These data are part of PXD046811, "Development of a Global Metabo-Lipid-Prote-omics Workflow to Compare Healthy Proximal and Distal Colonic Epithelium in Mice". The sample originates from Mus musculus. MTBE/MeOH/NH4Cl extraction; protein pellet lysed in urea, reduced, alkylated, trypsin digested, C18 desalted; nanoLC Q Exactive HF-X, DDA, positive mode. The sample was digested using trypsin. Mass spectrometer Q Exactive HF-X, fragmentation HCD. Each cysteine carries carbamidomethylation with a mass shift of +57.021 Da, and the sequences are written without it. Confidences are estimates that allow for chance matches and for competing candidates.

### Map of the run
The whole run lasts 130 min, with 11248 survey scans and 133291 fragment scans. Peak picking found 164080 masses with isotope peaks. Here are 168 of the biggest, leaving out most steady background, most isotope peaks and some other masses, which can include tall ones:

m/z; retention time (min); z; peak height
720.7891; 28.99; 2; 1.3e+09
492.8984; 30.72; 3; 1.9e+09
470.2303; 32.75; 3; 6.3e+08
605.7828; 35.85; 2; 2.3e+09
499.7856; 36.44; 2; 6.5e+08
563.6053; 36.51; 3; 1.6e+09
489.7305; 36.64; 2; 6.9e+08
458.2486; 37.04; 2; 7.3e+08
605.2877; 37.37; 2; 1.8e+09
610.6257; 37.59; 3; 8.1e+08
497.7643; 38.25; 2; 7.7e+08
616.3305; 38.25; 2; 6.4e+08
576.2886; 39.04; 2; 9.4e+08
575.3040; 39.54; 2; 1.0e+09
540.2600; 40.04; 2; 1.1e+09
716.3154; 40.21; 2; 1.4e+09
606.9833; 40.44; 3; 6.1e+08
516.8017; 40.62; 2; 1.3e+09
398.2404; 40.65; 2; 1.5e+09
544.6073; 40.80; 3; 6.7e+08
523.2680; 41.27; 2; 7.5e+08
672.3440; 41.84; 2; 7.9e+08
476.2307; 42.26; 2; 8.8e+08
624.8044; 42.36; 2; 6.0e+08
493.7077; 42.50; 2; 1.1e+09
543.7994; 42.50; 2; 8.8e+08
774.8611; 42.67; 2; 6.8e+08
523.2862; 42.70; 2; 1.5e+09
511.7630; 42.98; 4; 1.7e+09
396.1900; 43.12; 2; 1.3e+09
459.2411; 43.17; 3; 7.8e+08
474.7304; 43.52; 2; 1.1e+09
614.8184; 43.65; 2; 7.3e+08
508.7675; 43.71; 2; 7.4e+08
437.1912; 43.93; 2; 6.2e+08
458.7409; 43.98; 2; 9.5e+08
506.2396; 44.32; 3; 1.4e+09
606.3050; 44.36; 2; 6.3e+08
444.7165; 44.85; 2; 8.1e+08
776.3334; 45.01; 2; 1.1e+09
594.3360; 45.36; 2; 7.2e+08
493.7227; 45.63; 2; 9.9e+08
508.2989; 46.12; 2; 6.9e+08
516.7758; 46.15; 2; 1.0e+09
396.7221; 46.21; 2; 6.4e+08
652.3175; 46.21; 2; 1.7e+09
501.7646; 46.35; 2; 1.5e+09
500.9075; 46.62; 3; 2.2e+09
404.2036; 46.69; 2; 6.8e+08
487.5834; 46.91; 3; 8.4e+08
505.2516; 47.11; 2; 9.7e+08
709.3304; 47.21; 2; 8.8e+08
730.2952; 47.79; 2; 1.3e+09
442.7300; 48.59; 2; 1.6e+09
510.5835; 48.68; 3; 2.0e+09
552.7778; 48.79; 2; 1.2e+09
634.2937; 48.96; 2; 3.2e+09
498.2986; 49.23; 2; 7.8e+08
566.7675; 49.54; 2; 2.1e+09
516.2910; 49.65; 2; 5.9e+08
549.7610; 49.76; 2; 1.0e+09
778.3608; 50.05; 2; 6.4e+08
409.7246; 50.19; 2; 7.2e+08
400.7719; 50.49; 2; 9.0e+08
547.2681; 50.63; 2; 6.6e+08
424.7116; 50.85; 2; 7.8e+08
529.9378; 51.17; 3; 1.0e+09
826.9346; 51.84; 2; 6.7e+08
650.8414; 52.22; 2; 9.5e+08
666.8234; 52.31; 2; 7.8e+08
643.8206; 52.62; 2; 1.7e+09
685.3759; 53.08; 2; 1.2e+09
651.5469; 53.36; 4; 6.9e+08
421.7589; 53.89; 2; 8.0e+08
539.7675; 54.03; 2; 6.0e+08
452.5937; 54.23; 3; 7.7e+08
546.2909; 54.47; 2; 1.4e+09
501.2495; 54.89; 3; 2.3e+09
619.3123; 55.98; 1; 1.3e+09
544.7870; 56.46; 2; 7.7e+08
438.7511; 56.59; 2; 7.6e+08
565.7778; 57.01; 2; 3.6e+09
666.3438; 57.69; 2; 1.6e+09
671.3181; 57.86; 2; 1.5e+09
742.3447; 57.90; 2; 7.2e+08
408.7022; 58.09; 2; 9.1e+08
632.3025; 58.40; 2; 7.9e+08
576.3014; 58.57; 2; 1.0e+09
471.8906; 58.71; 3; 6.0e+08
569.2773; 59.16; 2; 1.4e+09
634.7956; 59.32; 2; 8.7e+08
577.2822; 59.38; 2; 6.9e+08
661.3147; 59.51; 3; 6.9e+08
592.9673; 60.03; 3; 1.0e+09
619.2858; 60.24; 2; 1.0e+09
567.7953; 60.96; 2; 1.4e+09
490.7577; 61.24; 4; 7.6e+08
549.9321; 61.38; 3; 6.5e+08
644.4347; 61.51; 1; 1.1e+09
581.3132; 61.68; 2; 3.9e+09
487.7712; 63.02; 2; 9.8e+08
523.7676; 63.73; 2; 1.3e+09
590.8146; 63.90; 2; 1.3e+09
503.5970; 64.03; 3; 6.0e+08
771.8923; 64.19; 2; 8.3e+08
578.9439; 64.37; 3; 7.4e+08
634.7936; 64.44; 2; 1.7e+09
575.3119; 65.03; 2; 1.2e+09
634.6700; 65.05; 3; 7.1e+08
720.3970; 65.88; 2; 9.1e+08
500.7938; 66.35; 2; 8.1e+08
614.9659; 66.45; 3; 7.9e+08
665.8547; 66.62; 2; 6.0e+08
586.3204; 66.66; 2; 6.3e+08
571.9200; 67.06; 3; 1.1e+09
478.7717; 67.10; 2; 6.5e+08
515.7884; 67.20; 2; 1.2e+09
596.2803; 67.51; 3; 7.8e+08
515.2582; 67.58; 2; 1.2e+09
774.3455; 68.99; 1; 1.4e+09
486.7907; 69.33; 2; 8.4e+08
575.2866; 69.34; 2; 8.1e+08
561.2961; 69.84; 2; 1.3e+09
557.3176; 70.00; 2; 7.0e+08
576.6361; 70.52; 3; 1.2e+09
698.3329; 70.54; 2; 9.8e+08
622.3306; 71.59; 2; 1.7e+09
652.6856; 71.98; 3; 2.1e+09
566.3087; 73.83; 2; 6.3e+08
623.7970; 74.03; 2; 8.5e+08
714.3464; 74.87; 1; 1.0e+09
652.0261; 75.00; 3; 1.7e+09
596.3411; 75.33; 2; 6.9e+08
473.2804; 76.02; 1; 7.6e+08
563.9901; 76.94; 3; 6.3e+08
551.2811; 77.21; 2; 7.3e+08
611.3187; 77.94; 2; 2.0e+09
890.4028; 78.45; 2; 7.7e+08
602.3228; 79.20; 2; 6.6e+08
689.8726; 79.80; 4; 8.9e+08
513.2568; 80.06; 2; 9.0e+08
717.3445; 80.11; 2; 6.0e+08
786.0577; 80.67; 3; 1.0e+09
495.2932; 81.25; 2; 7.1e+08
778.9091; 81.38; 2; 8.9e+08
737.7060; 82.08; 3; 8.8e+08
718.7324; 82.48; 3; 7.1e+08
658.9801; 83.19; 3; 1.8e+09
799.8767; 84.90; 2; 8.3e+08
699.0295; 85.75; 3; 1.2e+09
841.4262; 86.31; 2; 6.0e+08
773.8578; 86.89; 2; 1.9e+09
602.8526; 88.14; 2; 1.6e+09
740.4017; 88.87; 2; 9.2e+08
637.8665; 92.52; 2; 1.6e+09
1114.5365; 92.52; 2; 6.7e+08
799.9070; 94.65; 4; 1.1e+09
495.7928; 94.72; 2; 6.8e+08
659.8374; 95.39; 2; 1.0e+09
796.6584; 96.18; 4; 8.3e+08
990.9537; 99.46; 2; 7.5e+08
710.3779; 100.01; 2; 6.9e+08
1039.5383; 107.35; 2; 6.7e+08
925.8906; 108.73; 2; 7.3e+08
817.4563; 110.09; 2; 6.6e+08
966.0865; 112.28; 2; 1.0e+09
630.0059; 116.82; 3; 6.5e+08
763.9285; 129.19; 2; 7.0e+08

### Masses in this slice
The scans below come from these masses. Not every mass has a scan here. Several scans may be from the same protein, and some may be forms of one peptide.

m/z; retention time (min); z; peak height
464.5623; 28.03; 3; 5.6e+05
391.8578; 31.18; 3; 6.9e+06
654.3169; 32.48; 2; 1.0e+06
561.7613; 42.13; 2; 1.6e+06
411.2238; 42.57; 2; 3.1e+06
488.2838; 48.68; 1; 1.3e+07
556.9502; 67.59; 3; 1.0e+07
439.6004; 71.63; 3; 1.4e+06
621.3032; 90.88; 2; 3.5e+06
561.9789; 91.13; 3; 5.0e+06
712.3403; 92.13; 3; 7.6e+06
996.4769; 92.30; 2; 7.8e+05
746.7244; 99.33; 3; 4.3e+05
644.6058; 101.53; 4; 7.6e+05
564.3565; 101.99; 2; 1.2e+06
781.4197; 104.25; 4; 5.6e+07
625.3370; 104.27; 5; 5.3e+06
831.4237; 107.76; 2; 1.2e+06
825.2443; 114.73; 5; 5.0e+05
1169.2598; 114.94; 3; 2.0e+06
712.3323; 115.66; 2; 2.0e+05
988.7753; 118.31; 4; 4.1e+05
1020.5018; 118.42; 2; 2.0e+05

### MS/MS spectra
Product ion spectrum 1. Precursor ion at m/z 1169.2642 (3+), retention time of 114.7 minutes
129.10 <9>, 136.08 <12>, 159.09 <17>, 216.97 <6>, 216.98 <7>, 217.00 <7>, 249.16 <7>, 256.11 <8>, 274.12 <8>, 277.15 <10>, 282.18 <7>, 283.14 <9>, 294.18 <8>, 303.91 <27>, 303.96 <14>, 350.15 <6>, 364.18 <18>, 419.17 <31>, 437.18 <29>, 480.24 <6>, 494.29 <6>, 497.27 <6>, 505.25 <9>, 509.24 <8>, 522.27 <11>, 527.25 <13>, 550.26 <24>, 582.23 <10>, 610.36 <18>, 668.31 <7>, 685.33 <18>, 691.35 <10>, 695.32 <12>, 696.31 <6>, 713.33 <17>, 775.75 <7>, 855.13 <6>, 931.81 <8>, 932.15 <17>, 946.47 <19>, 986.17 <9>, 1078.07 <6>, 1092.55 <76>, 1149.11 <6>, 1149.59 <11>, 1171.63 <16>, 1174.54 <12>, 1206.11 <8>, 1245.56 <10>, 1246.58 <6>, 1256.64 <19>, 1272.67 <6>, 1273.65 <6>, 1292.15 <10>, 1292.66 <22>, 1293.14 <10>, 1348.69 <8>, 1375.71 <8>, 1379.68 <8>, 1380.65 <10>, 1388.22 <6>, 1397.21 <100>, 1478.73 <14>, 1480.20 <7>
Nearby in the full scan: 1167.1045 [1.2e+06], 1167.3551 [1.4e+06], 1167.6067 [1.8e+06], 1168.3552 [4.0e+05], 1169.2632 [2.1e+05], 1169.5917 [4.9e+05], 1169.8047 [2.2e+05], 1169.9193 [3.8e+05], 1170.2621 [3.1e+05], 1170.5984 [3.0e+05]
Best candidate: WSYLYPLATNIPNTGFFTFTPKPASPQYQR
Confidence in the match: probable, 90%
Source protein: Sushi domain-containing protein 2 (Susd2, Q9DBX3)
Marked peaks:
* 1397.21 = y(25)++
* 1092.55 = y(19)++
* 419.17 = b(3)-H2O
* 437.18 = b(3)
* 550.26 = b(4)
* 1292.66 = y(23)++ isotope
* 946.47 = y(8)
* 1256.64 = y(22)++
* 685.33 = a(5)
* 610.36 = PLATNI internal
* 364.18 = SYL internal
* 713.33 = b(5)
* 159.09 = imm. W
* 1171.63 = y(10)
* 1478.73 = y(26)++
* 527.25 = SYLY internal
* 695.32 = b(5)-H2O
* 136.08 = imm. Y
* 522.27 = a(4)
* 691.35 = y(5)
* 277.15 = YL internal
* 1292.15 = y(23)++
* 1206.11 = y(21)++
* 1348.69 = y(24)++
* 256.11 = b(2)-H2O
* 274.12 = b(2)
* 282.18 = PLA internal
* 249.16 = YL-CO internal
* 1149.11 = y(20)++
* 1388.22 = y(25)-H2O++
* 497.27 = PLATN internal
* 1272.67 = y(11)

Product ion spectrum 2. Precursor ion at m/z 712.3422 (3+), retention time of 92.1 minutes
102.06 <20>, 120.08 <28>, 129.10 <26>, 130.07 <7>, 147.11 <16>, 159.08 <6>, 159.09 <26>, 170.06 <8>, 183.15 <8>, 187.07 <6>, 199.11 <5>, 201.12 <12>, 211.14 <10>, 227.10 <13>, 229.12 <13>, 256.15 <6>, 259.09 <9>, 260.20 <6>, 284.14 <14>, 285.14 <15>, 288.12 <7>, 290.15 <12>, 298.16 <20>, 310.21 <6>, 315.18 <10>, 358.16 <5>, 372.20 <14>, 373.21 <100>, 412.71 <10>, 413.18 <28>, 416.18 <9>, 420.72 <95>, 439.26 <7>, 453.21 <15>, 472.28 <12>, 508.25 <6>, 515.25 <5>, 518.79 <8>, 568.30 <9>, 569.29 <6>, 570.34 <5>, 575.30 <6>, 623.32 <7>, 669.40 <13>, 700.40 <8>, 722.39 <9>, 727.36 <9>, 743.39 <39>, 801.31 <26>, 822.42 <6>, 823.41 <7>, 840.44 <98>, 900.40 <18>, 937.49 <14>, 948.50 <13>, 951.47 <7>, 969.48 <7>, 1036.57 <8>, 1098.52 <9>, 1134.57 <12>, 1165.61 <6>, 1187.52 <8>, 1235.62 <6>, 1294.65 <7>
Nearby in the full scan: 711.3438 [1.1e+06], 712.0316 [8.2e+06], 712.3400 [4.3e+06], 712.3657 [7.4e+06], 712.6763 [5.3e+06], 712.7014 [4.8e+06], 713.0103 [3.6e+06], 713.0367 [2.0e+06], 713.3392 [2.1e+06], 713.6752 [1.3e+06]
Best candidate: FHMVDGNVTGEFTDLVPEK
Confidence in the match: confident, 99%
Source protein: Activator of 90 kDa heat shock protein ATPase homolog 1 (Ahsa1, Q8BK64)
Marked peaks:
* 373.21 = y(3)
* 120.08 = imm. F
* 129.10 = y(1)-H2O
* 102.06 = imm. E
* 900.40 = b(8)
* 147.11 = y(1)
* 285.14 = b(2)
* 948.50 = y(8)
* 1134.57 = y(10)
* 472.28 = y(4)
* 416.18 = b(3)
* 700.40 = y(6)
* 1187.52 = b(11)
* 439.26 = LVPE internal
* 288.12 = TGE internal
* 1235.62 = y(11)
* 310.21 = LVP internal
* 515.25 = b(4)
Apparently also in the isolation window: WKPWEPLVEEPPANQWK [z=3] - b(2) 315.18, y(4) 575.30, b(5) 727.36, y(6) 743.39, y(7) 840.44, b(7) 937.49, y(8) 969.48, b(8) 1036.57, y(9) 1098.52, b(9) 1165.61, b(10) 1294.65

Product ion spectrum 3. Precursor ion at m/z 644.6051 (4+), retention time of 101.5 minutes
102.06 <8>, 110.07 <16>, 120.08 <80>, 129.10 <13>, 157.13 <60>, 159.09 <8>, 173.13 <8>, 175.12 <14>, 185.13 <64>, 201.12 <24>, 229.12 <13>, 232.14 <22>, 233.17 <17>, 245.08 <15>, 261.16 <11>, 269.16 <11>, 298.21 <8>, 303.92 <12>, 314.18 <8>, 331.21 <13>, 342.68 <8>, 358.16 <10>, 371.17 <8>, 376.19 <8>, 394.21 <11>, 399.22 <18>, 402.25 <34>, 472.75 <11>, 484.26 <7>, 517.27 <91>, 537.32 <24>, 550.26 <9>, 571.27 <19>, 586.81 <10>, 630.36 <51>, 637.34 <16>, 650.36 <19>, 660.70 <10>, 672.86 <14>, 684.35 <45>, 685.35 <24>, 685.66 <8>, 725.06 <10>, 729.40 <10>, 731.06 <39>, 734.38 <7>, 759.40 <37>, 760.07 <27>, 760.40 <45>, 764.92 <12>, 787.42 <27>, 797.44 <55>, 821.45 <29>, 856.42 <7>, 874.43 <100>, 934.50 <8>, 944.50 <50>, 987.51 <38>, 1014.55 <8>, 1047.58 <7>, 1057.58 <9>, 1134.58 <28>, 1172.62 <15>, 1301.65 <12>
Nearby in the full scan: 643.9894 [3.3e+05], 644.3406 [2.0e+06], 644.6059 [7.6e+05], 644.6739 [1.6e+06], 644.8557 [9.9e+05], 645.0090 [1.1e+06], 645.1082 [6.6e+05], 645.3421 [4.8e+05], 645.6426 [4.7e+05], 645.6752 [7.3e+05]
Best candidate: LALSPDTHVLALATGTNIHLFNTR
Confidence in the match: confident, 99%
Source protein: Transducin beta-like protein 2 (Tbl2, Q9R099)
Marked peaks:
* 120.08 = imm. F
* 185.13 = b(2)
* 157.13 = a(2)
* 760.40 = y(21)+++ isotope
* 731.06 = y(20)+++
* 821.45 = y(15)++
* 787.42 = y(6)
* 760.07 = y(21)+++
* 650.36 = y(5)
* 637.34 = y(11)++
* 110.07 = imm. H
* 1172.62 = y(10)
* 672.86 = y(12)++
* 175.12 = y(1)
* 764.92 = y(14)++
* 394.21 = y(6)++
* 729.40 = y(13)++
* 586.81 = y(10)++
* 550.26 = PDTHV internal
* 298.21 = b(3)
* 934.50 = b(9)
* 1014.55 = y(8)
* 1047.58 = b(10)
Apparently also in the isolation window: KNAPCILFIDEIDAVGR [z=3] - y(2) 232.14, b(3) 314.18, y(3) 331.21, y(4) 402.25, y(5) 517.27, b(5) 571.27, y(6) 630.36, b(6) 684.35, y(7) 759.40, b(7) 797.44, y(8) 874.43, b(8) 944.50, y(9) 987.51, y(10) 1134.58, b(11) 1301.65

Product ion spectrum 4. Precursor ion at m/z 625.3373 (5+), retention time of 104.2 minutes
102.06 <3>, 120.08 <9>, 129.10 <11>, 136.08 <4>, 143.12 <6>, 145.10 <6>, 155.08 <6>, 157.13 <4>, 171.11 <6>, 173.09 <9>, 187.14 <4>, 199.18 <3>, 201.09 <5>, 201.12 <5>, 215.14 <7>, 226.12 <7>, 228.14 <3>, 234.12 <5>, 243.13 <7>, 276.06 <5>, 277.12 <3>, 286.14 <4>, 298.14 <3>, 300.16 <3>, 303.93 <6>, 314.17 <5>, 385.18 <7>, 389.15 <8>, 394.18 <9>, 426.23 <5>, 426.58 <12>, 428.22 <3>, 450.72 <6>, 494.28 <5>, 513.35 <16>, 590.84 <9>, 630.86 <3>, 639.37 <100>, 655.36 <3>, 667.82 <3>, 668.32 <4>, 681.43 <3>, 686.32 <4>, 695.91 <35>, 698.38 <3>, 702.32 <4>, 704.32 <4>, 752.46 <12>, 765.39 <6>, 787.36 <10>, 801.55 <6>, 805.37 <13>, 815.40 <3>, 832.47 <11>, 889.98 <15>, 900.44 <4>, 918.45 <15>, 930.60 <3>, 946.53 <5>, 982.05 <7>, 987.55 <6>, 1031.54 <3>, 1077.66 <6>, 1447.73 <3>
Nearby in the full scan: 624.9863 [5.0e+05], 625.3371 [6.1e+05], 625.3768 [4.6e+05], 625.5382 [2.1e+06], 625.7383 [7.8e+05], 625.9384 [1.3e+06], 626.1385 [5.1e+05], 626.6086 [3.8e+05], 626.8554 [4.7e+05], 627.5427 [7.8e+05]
Best candidate: KDGSASGTTLLEALDCILPPTRPTDKPLR
Confidence in the match: probable, 90%
Source protein: Elongation factor 1-alpha 1 (Eef1a1, P10126)
Marked peaks:
* 639.37 = y(11)++
* 695.91 = y(12)++
* 513.35 = y(4)
* 889.98 = y(15)++
* 918.45 = b(10)
* 805.37 = b(9)
* 752.46 = y(13)++
* 426.58 = y(11)+++
* 832.47 = y(14)++
* 787.36 = b(9)-H2O
* 394.18 = b(9)-H2O++
* 590.84 = y(10)++
* 173.09 = EA-CO internal
* 389.15 = LDC internal
* 982.05 = y(17)++
* 243.13 = LE internal
* 226.12 = b(2)-H2O
* 215.14 = TL internal
* 450.72 = b(10)-H2O++
* 276.06 = DC internal
* 314.17 = LEA internal
* 201.09 = EA internal
* 946.53 = y(16)++
* 704.32 = b(8)
* 900.44 = b(10)-H2O
* 187.14 = TL-CO internal
* 686.32 = b(8)-H2O
* 300.16 = ALD internal
* 1031.54 = b(11)
* 630.86 = y(11)-NH3++
* 102.06 = imm. E

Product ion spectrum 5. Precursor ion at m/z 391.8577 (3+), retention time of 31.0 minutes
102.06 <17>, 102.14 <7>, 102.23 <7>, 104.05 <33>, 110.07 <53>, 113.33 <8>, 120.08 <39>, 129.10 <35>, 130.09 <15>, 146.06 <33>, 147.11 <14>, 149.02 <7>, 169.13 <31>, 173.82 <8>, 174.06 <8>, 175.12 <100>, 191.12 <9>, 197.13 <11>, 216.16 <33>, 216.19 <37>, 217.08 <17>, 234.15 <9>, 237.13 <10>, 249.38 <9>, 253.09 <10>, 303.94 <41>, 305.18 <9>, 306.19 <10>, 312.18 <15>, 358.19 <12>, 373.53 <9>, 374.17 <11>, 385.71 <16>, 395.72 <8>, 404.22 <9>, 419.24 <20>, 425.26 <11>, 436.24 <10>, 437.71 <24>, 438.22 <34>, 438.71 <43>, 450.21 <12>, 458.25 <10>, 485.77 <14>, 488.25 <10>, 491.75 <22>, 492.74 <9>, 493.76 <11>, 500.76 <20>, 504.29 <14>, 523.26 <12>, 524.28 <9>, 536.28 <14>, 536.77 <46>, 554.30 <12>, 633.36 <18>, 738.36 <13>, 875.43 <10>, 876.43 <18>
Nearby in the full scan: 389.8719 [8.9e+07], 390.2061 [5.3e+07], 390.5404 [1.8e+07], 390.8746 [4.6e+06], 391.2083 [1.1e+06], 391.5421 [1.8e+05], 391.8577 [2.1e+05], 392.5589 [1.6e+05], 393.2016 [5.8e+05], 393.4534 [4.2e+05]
Best candidate: (ac)-METHAHLHR
Confidence in the match: confident, 99%
Source protein: Bifunctional UDP-N-acetylglucosamine 2-epimerase/N-acetylmannosamine kinase (Gne, Q3UW64)
Marked peaks:
* 175.12 = y(1)
* 110.07 = imm. H
* 104.05 = imm. M
* 146.06 = a(1)
* 491.75 = y(8)-H2O++
* 500.76 = y(8)++
* 633.36 = y(5)
* 102.06 = imm. E
* 385.71 = y(6)++
* 312.18 = y(2)
* 425.26 = y(3)
* 436.24 = y(7)++
* 174.06 = b(1)

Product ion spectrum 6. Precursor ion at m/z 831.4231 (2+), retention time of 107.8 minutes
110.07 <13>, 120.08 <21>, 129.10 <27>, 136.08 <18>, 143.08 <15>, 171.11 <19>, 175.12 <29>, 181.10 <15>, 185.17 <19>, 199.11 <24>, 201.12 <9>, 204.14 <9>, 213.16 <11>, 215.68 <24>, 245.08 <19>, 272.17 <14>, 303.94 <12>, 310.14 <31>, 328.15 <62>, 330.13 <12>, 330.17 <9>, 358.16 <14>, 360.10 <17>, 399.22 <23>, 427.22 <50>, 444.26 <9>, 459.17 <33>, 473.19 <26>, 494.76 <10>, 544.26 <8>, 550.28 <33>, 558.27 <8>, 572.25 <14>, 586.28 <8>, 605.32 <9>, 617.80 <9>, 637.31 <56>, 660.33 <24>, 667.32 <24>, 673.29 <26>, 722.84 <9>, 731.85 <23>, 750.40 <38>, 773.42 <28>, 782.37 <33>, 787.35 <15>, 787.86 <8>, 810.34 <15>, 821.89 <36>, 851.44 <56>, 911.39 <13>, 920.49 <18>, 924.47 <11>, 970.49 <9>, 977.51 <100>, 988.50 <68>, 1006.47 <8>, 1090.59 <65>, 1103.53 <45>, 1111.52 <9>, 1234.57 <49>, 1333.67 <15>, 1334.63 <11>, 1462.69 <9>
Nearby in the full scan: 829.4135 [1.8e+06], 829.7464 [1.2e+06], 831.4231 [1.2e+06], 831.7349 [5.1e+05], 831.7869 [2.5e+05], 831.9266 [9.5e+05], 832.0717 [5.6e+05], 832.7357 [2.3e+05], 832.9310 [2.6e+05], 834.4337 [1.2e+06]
Best candidate: VDDEILGFISEATPR
Confidence in the match: confident, 99%
Source protein: Lamina-associated polypeptide 2, isoforms alpha/zeta (Tmpo, Q61033)
Marked peaks:
* 977.51 = y(9)
* 1090.59 = y(10)
* 459.17 = b(4)
* 175.12 = y(1)
* 773.42 = y(7)
* 473.19 = DDEI internal
* 660.33 = y(6)
* 667.32 = b(6)-H2O
* 120.08 = imm. F
* 920.49 = y(8)
* 360.10 = DDE internal
* 572.25 = b(5)
* 358.16 = DEI internal
* 272.17 = y(2)
* 330.13 = b(3)
* 330.17 = ISE internal
* 444.26 = y(4)
* 544.26 = a(5)

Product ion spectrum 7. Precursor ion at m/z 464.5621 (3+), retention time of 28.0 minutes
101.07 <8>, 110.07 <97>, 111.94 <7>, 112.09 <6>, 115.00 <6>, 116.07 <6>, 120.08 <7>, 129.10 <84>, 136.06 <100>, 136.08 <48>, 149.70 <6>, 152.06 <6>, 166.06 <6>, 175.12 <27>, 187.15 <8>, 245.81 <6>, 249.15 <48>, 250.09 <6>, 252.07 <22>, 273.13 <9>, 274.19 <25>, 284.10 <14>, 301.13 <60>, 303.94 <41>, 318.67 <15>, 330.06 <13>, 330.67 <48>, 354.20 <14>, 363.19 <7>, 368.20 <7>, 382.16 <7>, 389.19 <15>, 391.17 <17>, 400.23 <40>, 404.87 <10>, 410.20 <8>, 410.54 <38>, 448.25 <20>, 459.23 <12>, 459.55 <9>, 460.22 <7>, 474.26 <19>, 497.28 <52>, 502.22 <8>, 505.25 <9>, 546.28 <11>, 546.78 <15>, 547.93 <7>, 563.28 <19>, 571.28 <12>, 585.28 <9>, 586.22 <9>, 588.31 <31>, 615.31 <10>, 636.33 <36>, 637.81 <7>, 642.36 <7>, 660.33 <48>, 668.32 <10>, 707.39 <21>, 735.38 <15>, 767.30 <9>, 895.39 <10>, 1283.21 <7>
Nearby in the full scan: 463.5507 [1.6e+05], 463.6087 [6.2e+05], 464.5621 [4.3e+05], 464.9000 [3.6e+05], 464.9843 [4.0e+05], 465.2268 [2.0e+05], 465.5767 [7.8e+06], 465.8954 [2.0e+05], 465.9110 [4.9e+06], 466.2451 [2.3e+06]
Best candidate: YHDTSYKPPAGR
Confidence in the match: probable, 90%
Source protein: Myogenesis-regulating glycosidase (Myorg, Q69ZQ1)
Marked peaks:
* 110.07 = imm. H
* 301.13 = b(2)
* 497.28 = y(5)
* 249.15 = y(5)++
* 136.08 = imm. Y
* 400.23 = y(4)
* 175.12 = y(1)
* 546.78 = y(10)++ isotope
* 546.28 = y(10)++
* 895.39 = b(7)
* 586.22 = b(5)-H2O
* 273.13 = a(2)
* 767.30 = b(6)
* 410.20 = y(11)+++
* 112.09 = imm. R-NH3

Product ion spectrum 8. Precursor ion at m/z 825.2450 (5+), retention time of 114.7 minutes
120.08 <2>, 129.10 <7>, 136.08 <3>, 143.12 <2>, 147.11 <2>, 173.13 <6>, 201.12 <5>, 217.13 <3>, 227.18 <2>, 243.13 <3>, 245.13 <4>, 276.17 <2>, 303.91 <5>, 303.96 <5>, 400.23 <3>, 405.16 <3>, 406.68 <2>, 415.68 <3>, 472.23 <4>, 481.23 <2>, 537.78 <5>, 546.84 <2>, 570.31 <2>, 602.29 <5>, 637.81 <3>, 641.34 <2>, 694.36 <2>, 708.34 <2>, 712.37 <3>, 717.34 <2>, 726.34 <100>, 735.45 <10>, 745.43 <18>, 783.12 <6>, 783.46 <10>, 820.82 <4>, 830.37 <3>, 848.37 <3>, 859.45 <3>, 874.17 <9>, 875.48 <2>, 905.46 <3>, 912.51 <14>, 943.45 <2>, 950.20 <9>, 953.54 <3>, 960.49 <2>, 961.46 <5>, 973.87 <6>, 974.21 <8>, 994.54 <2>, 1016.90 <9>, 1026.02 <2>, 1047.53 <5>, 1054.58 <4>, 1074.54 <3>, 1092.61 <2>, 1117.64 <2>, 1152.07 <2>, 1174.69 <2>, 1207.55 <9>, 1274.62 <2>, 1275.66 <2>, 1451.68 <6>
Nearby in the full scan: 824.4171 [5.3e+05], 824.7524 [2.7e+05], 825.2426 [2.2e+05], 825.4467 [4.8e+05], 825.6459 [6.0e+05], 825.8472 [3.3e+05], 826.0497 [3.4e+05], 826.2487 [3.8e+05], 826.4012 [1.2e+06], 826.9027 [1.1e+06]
Best candidate: unidentified

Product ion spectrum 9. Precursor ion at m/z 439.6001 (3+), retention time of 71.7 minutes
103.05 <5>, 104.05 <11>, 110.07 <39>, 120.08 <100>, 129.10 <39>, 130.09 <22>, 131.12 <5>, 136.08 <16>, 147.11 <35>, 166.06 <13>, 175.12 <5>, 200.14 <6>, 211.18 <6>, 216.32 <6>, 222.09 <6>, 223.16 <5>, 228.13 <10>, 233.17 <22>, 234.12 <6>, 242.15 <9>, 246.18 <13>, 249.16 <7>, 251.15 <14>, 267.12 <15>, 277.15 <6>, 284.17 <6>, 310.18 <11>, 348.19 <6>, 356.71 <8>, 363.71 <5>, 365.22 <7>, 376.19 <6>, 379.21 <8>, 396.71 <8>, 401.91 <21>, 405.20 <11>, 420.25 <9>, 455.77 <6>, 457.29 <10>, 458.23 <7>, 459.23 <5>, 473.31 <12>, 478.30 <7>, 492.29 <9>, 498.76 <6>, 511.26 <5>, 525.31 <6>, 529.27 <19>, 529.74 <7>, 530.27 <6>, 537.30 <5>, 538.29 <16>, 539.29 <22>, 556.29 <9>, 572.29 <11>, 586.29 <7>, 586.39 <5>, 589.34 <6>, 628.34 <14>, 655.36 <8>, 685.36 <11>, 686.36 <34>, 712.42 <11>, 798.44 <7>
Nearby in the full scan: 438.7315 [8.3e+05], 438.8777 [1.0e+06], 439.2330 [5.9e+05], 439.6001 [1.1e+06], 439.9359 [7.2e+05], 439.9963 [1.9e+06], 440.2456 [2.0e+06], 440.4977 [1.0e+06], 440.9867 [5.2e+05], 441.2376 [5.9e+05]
Best candidate: IHQLLPHIAFK
Confidence in the match: confident, 99%
Source protein: Eukaryotic translation initiation factor 4E type 3 (Eif4e3, Q9DBB5)
Marked peaks:
* 120.08 = imm. F
* 110.07 = imm. H
* 129.10 = y(1)-H2O
* 147.11 = y(1)
* 130.09 = y(1)-NH3
* 401.91 = y(10)+++
* 251.15 = b(2)
* 712.42 = y(6)
* 420.25 = b(7)++
* 492.29 = b(4)
* 356.71 = y(6)++
* 379.21 = b(3)
* 478.30 = y(4)
* 365.22 = y(3)
* 348.19 = y(3)-NH3
* 525.31 = y(9)-NH3++
* 277.15 = y(2)-NH3
* 223.16 = a(2)

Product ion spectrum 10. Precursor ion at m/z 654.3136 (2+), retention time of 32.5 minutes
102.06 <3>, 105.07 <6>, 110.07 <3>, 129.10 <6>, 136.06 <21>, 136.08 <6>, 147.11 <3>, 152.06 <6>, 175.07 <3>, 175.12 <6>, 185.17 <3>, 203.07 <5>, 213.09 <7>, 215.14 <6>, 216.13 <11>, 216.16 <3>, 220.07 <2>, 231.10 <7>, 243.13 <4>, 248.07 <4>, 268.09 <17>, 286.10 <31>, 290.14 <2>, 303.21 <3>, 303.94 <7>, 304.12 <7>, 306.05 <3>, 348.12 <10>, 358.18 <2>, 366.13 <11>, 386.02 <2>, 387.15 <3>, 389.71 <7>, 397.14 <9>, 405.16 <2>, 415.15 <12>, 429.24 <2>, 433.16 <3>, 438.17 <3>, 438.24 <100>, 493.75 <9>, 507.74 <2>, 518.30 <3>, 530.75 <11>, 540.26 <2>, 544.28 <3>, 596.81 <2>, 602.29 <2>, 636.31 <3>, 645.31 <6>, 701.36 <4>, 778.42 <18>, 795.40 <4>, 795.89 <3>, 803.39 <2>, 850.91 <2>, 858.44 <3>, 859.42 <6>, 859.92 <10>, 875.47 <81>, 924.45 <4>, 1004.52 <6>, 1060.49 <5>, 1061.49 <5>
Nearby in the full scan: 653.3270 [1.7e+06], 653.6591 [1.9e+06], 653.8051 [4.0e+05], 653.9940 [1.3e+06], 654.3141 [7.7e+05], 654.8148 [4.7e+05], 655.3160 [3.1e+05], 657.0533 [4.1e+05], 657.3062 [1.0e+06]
Best candidate: DSTEPPYSQKR
Confidence in the match: confident, 99%
Source protein: Elongation factor 1-alpha 1 (Eef1a1, P10126)
Marked peaks:
* 438.24 = y(7)++
* 875.47 = y(7)
* 286.10 = b(3)-H2O
* 778.42 = y(6)
* 415.15 = b(4)-H2O
* 493.75 = y(8)-H2O++
* 213.09 = TE-H2O internal
* 231.10 = TE internal
* 389.71 = y(6)++
* 304.12 = b(3)
* 1004.52 = y(8)
* 136.08 = imm. Y
* 645.31 = prec-H2O++
* 175.12 = y(1)
* 203.07 = b(2)
* 701.36 = PPYSQK internal
* 175.07 = a(2)
* 518.30 = y(4)
* 544.28 = y(9)-H2O++
* 102.06 = imm. E
* 433.16 = b(4)
* 303.21 = y(2)
* 596.81 = y(10)++
* 358.18 = PPY internal
* 405.16 = a(4)

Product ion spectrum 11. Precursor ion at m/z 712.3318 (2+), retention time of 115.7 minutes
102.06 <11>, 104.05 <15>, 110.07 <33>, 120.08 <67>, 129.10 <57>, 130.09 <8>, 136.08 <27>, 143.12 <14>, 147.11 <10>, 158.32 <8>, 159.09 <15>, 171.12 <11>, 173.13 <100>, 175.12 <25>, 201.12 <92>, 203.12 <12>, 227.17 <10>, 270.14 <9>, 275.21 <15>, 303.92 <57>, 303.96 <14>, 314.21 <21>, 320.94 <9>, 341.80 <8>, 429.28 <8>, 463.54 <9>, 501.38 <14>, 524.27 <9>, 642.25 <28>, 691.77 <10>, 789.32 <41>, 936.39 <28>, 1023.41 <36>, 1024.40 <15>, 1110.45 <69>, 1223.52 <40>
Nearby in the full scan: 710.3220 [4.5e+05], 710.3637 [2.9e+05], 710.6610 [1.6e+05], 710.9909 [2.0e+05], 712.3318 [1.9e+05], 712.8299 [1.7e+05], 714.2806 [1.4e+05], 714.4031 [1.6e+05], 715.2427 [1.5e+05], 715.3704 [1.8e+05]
Best candidate: SILSSFFCCFR
Confidence in the match: confident, 99%
Source protein: CTD small phosphatase-like protein (Ctdspl, P58465)
Marked peaks:
* 173.13 = a(2)
* 201.12 = b(2)
* 1110.45 = y(8)
* 120.08 = imm. F
* 789.32 = y(5)
* 1223.52 = y(9)
* 1023.41 = y(7)
* 936.39 = y(6)
* 642.25 = y(4)
* 175.12 = y(1)
* 314.21 = b(3)
* 227.17 = IL internal

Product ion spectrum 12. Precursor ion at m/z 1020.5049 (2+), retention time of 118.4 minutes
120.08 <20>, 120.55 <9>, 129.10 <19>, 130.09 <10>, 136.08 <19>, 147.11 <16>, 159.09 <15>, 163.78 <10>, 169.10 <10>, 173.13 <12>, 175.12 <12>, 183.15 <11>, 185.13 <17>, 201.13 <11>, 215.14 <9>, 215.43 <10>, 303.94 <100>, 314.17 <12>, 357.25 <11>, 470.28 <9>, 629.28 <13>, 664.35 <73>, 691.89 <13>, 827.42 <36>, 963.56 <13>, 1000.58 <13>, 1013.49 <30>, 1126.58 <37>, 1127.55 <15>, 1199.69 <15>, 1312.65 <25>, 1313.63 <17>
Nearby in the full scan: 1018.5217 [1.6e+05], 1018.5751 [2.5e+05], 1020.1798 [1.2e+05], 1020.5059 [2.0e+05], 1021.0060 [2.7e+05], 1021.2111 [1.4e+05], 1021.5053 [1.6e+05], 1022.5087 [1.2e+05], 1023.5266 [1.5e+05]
Best candidate: LAEEADVWLWYPCFIK
Confidence in the match: confident, 99%
Source protein: 2'-5'-oligoadenylate synthase 1A (Oas1a, P11928)
Marked peaks:
* 664.35 = y(5)
* 1126.58 = y(8)
* 827.42 = y(6)
* 1013.49 = y(7)
* 1312.65 = y(9)
* 120.08 = imm. F
* 136.08 = imm. Y
* 129.10 = y(1)-H2O
* 185.13 = b(2)
* 147.11 = y(1)
* 159.09 = imm. W
* 629.28 = b(6)
* 314.17 = b(3)
* 130.09 = y(1)-NH3

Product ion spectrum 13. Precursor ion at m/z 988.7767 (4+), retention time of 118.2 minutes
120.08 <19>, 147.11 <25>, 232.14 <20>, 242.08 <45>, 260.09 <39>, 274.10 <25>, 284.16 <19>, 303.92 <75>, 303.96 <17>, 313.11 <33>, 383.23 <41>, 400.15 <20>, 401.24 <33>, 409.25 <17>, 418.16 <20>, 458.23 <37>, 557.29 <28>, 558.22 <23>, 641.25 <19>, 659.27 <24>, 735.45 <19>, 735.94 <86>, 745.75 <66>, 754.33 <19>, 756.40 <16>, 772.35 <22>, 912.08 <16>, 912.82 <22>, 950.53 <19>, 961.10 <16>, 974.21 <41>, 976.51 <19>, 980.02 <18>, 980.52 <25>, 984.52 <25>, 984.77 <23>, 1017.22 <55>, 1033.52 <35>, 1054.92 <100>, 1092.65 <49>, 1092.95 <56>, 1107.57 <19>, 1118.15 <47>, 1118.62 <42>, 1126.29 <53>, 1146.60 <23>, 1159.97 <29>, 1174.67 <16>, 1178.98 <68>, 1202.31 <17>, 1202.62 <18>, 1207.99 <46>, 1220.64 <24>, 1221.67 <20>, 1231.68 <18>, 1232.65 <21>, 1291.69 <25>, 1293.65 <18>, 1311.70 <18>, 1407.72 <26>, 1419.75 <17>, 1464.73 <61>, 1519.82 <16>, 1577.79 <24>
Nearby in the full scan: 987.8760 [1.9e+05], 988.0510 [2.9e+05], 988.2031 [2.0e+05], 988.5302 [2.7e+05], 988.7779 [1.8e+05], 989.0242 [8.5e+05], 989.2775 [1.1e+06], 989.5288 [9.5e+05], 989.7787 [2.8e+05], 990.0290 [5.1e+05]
Best candidate: DGSASGTTLLEALDCILPPTRPTDKPLRLPLQ(deam)DVYK
Confidence in the match: unlikely, 25%
Close rivals: DGSASGTTLLEALDCILPPTR(cit)PTDKPLRLPLQDVYK (unlikely, 5%); DGSASGTTLLEALDCILPPTRPTDKPLR(cit)LPLQDVYK (unlikely, 5%)
Source protein: Elongation factor 1-alpha 1 (Eef1a1, P10126), if the peptide is right
Marked peaks (top candidate):
* 1054.92 = y(27)+++
* 735.94 = y(12)++
* 1178.98 = y(31)+++
* 745.75 = y(19)+++
* 1017.22 = y(26)+++
* 1126.29 = y(29)+++
* 1118.15 = y(19)++
* 1207.99 = y(32)+++
* 242.08 = b(3)-H2O
* 974.21 = y(25)+++
* 260.09 = b(3)
* 313.11 = b(4)-H2O
* 1159.97 = y(30)+++
* 147.11 = y(1)
* 984.52 = prec-NH3++++
* 659.27 = b(8)-H2O
* 984.77 = prec-NH3++++ isotope
* 558.22 = b(7)-H2O
* 772.35 = b(9)-H2O
* 912.82 = y(23)+++
* 418.16 = b(5)
* 400.15 = b(5)-H2O
* 950.53 = y(24)+++
* 1231.68 = y(33)+++
* 409.25 = y(3)
* 1174.67 = y(20)++

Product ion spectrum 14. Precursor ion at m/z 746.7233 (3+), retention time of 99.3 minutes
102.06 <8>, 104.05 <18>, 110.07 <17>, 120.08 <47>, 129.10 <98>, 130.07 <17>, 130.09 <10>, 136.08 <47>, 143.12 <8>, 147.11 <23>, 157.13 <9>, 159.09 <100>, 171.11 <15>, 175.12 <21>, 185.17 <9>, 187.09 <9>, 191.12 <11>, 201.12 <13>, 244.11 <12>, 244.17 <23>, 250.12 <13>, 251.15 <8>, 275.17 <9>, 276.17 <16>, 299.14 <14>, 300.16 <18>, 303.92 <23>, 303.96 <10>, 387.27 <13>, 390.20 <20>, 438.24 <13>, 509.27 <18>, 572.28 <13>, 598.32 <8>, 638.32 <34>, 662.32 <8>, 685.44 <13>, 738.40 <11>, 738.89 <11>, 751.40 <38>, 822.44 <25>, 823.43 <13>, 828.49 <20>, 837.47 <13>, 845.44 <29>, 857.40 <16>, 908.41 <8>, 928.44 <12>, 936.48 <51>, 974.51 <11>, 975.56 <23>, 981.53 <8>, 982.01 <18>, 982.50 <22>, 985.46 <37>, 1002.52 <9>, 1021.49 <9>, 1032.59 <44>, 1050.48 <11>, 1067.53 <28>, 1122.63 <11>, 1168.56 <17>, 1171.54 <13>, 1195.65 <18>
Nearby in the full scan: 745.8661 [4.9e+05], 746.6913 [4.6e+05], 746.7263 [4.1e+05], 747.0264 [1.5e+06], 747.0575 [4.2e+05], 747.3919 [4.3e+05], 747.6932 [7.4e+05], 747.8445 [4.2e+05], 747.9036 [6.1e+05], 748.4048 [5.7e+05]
Best candidate: FKSWPEGHFATITLTFIDK
Confidence in the match: probable, 90%
Source protein: Activator of 90 kDa heat shock protein ATPase homolog 1 (Ahsa1, Q8BK64)
Marked peaks:
* 159.09 = imm. W
* 129.10 = y(1)-H2O
* 120.08 = imm. F
* 845.44 = y(15)++
* 147.11 = y(1)
* 982.01 = y(17)++
* 110.07 = imm. H
* 276.17 = b(2)
* 837.47 = y(7)
* 1122.63 = y(10)
* 130.09 = y(1)-NH3
* 102.06 = imm. E

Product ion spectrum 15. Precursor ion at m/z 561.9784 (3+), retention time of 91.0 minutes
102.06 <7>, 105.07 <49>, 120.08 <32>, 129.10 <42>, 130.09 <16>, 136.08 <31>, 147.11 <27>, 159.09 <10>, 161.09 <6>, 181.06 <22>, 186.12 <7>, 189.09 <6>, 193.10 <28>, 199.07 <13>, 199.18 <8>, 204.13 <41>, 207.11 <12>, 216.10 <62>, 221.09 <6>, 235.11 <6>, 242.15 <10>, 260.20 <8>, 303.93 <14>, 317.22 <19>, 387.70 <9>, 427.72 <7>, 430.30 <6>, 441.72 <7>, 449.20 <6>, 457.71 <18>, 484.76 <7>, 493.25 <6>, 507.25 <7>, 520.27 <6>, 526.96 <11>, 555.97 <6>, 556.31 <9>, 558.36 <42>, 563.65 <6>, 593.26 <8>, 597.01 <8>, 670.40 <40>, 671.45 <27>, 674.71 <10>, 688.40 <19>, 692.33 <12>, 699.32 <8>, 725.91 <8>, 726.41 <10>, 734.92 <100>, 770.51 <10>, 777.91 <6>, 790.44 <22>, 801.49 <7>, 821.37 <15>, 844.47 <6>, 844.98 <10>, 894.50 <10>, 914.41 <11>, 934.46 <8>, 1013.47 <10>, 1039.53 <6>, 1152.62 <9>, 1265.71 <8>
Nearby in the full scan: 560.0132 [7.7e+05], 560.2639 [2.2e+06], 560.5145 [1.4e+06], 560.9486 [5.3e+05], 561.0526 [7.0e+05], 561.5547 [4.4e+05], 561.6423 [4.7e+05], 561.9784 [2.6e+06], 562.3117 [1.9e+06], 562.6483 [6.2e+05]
Best candidate: SQEGRPMQVIGALIGK
Confidence in the match: confident, 99%
Source protein: COP9 signalosome complex subunit 6 (Cops6, O88545)
Marked peaks:
* 734.92 = y(14)++
* 216.10 = b(2)
* 558.36 = y(6)
* 129.10 = y(1)-H2O
* 204.13 = y(2)
* 670.40 = y(13)++
* 671.45 = y(7)
* 147.11 = y(1)
* 790.44 = y(15)-NH3++
* 317.22 = y(3)
* 457.71 = b(8)++
* 130.09 = y(1)-NH3
* 199.07 = b(2)-NH3
* 914.41 = b(8)
* 242.15 = IGA internal
* 726.41 = y(14)-NH3++
* 770.51 = y(8)
* 556.31 = prec-NH3+++
* 725.91 = y(14)-H2O++
* 102.06 = imm. E
* 186.12 = y(2)-H2O
* 507.25 = b(9)++
* 449.20 = b(8)-NH3++
* 430.30 = y(4)

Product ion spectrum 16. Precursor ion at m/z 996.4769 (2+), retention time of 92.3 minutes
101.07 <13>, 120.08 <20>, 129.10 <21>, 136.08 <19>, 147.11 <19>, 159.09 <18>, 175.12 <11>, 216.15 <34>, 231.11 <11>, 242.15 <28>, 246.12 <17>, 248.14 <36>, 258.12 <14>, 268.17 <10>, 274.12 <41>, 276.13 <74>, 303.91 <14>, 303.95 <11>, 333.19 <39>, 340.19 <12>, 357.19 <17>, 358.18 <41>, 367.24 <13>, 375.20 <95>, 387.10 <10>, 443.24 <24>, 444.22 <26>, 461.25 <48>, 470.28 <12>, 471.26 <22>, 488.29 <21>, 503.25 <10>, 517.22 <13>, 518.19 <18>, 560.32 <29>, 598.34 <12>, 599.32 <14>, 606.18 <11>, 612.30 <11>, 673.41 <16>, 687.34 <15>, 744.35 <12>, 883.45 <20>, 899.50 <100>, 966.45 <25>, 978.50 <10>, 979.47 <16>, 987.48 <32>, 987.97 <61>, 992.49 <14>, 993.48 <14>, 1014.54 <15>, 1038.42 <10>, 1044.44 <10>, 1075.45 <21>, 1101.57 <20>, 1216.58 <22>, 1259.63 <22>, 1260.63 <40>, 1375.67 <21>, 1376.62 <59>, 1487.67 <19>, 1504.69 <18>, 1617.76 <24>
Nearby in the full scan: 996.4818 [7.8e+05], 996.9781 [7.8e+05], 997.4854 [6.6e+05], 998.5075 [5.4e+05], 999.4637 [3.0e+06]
Best candidate: QFVLQCDSDPELVQWK
Confidence in the match: confident, 99%
Source protein: Beta-adrenergic receptor kinase 1 (Grk2, Q99MK8)
Marked peaks:
* 899.50 = y(7)
* 375.20 = b(3)
* 276.13 = b(2)
* 987.97 = prec-NH3++
* 1376.62 = y(11)
* 461.25 = y(3)
* 358.18 = b(3)-NH3
* 333.19 = y(2)
* 248.14 = a(2)
* 987.48 = prec-H2O++
* 560.32 = y(4)
* 242.15 = LQ internal
* 444.22 = y(3)-NH3
* 1617.76 = y(13)
* 443.24 = y(3)-H2O
* 471.26 = b(4)-NH3
* 1216.58 = y(10)
* 129.10 = y(1)-H2O
* 1075.45 = b(9)-H2O
* 488.29 = b(4)
* 120.08 = imm. F
* 1101.57 = y(9)
* 147.11 = y(1)
* 1487.67 = y(12)-NH3
* 159.09 = imm. W
* 1504.69 = y(12)
* 357.19 = b(3)-H2O
* 673.41 = y(5)
* 1014.54 = y(8)
* 599.32 = b(5)-NH3
* 258.12 = b(2)-H2O
* 101.07 = a(1)
* 598.34 = b(5)-H2O
* 470.28 = b(4)-H2O
* 340.19 = PEL internal

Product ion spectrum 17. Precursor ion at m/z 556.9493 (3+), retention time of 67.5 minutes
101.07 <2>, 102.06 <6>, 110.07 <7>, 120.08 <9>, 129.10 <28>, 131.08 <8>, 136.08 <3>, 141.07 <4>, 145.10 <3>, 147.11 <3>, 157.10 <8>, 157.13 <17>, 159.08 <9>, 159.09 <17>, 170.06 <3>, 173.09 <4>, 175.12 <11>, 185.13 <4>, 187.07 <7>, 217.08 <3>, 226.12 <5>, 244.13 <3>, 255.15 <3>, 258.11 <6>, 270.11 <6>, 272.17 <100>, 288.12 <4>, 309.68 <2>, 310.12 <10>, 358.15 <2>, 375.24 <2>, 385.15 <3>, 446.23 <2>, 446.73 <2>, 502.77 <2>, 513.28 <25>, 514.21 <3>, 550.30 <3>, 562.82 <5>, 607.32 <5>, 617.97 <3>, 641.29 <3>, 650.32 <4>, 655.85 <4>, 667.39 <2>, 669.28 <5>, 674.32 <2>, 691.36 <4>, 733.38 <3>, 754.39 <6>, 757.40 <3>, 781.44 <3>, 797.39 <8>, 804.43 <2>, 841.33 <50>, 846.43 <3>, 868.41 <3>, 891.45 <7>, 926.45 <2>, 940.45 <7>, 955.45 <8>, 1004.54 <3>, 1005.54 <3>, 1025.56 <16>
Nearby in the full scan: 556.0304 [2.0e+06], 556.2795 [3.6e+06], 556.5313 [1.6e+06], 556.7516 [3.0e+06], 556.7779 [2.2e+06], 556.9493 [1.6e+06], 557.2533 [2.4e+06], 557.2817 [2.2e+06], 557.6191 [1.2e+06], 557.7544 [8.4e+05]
Best candidate: ASEAGEVPFNHEILR
Confidence in the match: confident, 99%
Source protein: COP9 signalosome complex subunit 6 (Cops6, O88545)
Marked peaks:
* 513.28 = y(8)++
* 1025.56 = y(8)
* 175.12 = y(1)
* 159.08 = b(2)
* 120.08 = imm. F
* 131.08 = a(2)
* 110.07 = imm. H
* 102.06 = imm. E
* 258.11 = EAG internal
* 270.11 = b(3)-H2O
* 562.82 = y(9)++
* 655.85 = y(11)++
* 141.07 = b(2)-H2O
* 691.36 = y(12)++
* 288.12 = b(3)
* 781.44 = y(6)
* 667.39 = y(5)
Apparently also in the isolation window: ALWCSDDKQILSADDKTVR [z=4] - b(2) 185.13, y(3) 375.24, y(6) 733.38, y(7) 804.43, y(8) 891.45, y(9) 1004.54

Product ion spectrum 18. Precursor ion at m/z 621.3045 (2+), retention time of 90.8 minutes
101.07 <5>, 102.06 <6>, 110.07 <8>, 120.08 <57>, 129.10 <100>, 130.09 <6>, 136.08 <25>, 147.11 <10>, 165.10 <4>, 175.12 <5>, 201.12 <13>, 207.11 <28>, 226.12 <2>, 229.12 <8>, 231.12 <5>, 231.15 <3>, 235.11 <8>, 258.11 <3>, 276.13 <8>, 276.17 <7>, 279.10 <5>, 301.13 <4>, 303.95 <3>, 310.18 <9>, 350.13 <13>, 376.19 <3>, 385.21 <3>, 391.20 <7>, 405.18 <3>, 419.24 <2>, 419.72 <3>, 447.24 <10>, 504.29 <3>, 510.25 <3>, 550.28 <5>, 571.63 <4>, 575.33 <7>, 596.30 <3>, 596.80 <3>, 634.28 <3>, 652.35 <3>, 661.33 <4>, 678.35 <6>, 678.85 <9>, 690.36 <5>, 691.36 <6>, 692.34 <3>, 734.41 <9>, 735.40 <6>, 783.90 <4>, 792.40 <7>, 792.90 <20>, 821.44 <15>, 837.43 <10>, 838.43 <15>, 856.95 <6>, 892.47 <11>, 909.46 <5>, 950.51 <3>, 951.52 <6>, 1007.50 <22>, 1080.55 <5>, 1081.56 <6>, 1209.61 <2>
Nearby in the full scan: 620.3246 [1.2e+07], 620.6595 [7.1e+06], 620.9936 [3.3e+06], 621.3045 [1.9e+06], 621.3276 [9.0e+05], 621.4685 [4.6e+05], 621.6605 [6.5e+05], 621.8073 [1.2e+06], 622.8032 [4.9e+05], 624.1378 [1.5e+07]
Best candidate: AYDASLAMLMR
Confidence in the match: confident, 99%
Source protein: Translation initiation factor eIF2B subunit gamma (Eif2b3, B1AUN2)
Marked peaks:
* 207.11 = a(2)
* 136.08 = imm. Y
* 1007.50 = y(9)
* 821.44 = y(7)
* 350.13 = b(3)
* 892.47 = y(8)
* 734.41 = y(6)
* 235.11 = b(2)
* 550.28 = y(4)
* 175.12 = y(1)
* 419.24 = y(3)
Apparently also in the isolation window: FKDIFQEIFDKHYK [z=3] - y(1) 147.11, b(2) 276.17, y(2) 310.18, b(3) 391.20, y(3) 447.24, y(4) 575.33, y(5) 690.36, y(6) 837.43, y(7) 950.51

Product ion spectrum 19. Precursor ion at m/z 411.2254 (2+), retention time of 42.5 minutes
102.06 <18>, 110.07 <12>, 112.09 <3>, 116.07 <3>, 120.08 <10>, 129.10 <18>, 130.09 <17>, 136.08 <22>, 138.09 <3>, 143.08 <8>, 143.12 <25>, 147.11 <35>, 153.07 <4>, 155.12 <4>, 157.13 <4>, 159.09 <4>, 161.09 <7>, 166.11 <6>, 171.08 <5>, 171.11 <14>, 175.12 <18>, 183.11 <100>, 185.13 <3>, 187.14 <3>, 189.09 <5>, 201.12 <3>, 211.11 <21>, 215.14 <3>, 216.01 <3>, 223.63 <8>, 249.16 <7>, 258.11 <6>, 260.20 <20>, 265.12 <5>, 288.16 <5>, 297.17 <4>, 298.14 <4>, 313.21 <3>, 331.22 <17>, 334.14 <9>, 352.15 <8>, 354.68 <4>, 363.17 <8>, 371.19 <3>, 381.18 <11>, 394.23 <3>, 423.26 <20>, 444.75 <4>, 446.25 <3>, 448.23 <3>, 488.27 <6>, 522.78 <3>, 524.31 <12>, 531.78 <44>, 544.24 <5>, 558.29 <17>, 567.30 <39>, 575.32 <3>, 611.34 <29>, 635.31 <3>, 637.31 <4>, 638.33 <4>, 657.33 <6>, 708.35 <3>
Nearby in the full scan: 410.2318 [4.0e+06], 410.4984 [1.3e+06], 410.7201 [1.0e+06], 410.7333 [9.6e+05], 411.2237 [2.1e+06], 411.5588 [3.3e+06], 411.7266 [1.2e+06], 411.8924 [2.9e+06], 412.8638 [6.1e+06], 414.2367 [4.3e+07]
Best candidate: E(-h2o)VSTYIK
Confidence in the match: possible, 60%
Close rivals: EVS(-h2o)TYIK (unlikely, 25%)
Source protein: Elongation factor 1-alpha 1 (Eef1a1, P10126)
Marked peaks (top candidate):
* 183.11 = a(2)
* 147.11 = y(1)
* 611.34 = y(5)
* 136.08 = imm. Y
* 211.11 = b(2)
* 423.26 = y(3)
* 260.20 = y(2)
* 129.10 = y(1)-H2O
* 130.09 = y(1)-NH3
* 524.31 = y(4)
* 381.18 = b(4)-H2O
* 334.14 = STY-H2O internal
* 352.15 = STY internal
* 161.09 = ST-CO internal
* 544.24 = b(5)-H2O
* 189.09 = ST internal
* 265.12 = TY internal
* 171.08 = ST-H2O internal
* 297.17 = y(5)-H2O++
* 298.14 = b(3)

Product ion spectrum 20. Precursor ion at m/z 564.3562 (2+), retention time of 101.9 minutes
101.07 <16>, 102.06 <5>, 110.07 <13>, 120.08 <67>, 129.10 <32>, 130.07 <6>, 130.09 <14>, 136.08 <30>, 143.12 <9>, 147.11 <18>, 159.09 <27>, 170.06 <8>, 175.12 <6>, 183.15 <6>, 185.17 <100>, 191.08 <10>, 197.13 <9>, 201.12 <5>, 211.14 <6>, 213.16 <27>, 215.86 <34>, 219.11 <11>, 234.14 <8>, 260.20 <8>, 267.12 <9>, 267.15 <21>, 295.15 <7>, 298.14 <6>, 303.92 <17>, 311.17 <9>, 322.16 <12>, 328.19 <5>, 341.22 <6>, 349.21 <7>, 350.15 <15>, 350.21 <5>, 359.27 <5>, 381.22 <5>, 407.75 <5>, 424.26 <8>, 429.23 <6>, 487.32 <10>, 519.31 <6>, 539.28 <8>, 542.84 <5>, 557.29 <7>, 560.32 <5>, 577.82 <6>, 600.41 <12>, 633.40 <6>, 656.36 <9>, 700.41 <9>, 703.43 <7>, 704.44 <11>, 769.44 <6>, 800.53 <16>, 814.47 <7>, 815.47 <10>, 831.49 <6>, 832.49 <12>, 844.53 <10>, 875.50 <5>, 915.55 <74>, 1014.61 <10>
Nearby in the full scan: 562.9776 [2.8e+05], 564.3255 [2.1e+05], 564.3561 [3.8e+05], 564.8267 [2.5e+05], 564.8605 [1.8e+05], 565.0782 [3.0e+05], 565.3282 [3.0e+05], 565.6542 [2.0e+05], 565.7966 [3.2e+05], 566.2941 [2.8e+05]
Best candidate: LVDSLLQVLK
Confidence in the match: confident, 99%
Source protein: Gastrin-releasing peptide (Grp, Q8R1I2)
Marked peaks:
* 185.17 = a(2)
* 915.55 = y(8)
* 129.10 = y(1)-H2O
* 213.16 = b(2)
* 147.11 = y(1)
* 101.07 = imm. Q
* 800.53 = y(7)
* 130.09 = y(1)-NH3
* 600.41 = y(5)
* 487.32 = y(4)
* 1014.61 = y(9)
* 260.20 = y(2)
* 341.22 = LQV internal
* 429.23 = DSLL internal
* 769.44 = b(7)
* 328.19 = b(3)
* 359.27 = y(3)

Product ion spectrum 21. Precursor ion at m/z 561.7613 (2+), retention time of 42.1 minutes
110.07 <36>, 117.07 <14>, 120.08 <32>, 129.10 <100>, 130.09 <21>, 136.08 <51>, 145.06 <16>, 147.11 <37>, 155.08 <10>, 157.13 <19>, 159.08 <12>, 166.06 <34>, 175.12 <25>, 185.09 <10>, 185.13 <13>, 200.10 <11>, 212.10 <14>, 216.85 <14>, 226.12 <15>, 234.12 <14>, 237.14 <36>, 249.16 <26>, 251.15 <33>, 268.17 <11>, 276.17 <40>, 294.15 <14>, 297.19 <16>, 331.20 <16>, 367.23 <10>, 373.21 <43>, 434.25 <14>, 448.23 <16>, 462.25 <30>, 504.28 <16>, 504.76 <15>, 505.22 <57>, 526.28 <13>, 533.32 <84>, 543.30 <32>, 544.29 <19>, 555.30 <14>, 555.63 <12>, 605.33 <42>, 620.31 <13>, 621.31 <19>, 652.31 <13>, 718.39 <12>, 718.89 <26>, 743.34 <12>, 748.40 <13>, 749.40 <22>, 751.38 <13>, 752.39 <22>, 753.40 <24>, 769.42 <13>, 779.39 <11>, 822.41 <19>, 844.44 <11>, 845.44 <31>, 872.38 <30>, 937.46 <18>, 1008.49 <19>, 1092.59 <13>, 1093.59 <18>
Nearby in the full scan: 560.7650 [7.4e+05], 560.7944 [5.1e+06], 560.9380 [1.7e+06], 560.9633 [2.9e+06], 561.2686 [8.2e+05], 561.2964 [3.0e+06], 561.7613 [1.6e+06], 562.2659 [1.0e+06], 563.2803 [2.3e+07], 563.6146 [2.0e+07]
Best candidate: NGEAVQFSDR
Confidence in the match: probable, 90%
Source protein: ADAMTS-like protein 1 (Adamtsl1, Q8BLI0)
Marked peaks:
* 120.08 = imm. F
* 175.12 = y(1)
* 822.41 = y(7)
* 751.38 = y(6)
* 652.31 = y(5)

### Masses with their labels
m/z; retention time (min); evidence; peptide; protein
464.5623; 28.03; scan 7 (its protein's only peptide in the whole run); YHDTSYKPPAGR; Myorg (rests on one peptide)
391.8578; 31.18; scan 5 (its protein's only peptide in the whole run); (ac)-METHAHLHR; Gne (rests on one peptide)
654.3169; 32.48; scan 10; DSTEPPYSQKR; Eef1a1
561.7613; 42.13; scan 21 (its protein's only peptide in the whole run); NGEAVQFSDR; Adamtsl1 (rests on one peptide)
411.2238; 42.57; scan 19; E(-h2o)VSTYIK (site uncertain); Eef1a1
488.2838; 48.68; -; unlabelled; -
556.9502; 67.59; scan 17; ASEAGEVPFNHEILR; Cops6
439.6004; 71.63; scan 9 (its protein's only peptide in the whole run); IHQLLPHIAFK; Eif4e3 (rests on one peptide)
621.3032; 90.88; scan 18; AYDASLAMLMR; Eif2b3
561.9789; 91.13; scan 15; SQEGRPMQVIGALIGK; Cops6
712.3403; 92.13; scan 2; FHMVDGNVTGEFTDLVPEK; Ahsa1
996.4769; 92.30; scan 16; QFVLQCDSDPELVQWK; Grk2
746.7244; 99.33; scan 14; FKSWPEGHFATITLTFIDK; Ahsa1
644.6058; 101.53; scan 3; LALSPDTHVLALATGTNIHLFNTR; Tbl2
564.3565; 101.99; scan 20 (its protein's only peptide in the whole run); LVDSLLQVLK; Grp (rests on one peptide)
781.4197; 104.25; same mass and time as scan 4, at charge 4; KDGSASGTTLLEALDCILPPTRPTDKPLR; Eef1a1
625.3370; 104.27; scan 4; KDGSASGTTLLEALDCILPPTRPTDKPLR; Eef1a1
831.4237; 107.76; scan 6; VDDEILGFISEATPR; Tmpo
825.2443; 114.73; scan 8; unlabelled; -
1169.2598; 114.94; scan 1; WSYLYPLATNIPNTGFFTFTPKPASPQYQR; Susd2
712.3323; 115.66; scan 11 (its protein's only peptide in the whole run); SILSSFFCCFR; Ctdspl (rests on one peptide)
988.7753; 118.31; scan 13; DGSASGTTLLEALDCILPPTRPTDKPLRLPLQ(deam)DVYK (only a guess); Eef1a1, if the peptide is right
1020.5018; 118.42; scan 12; LAEEADVWLWYPCFIK; Oas1a

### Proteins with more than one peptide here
- Scans 2 and 14: 2 peptides of Activator of 90 kDa heat shock protein ATPase homolog 1 (Ahsa1, Q8BK64). These scans cover residues 250-268 and 276-294 of its 338 residues.
- Scans 4, 10 and 19: 3 peptides of Elongation factor 1-alpha 1 (Eef1a1, P10126). These scans cover residues 156-166, 173-179 and 219-247 of its 462 residues. Scan 13 may belong here too.
- Scans 15 and 17: 2 peptides of COP9 signalosome complex subunit 6 (Cops6, O88545). These scans cover residues 57-72 and 241-255 of its 324 residues.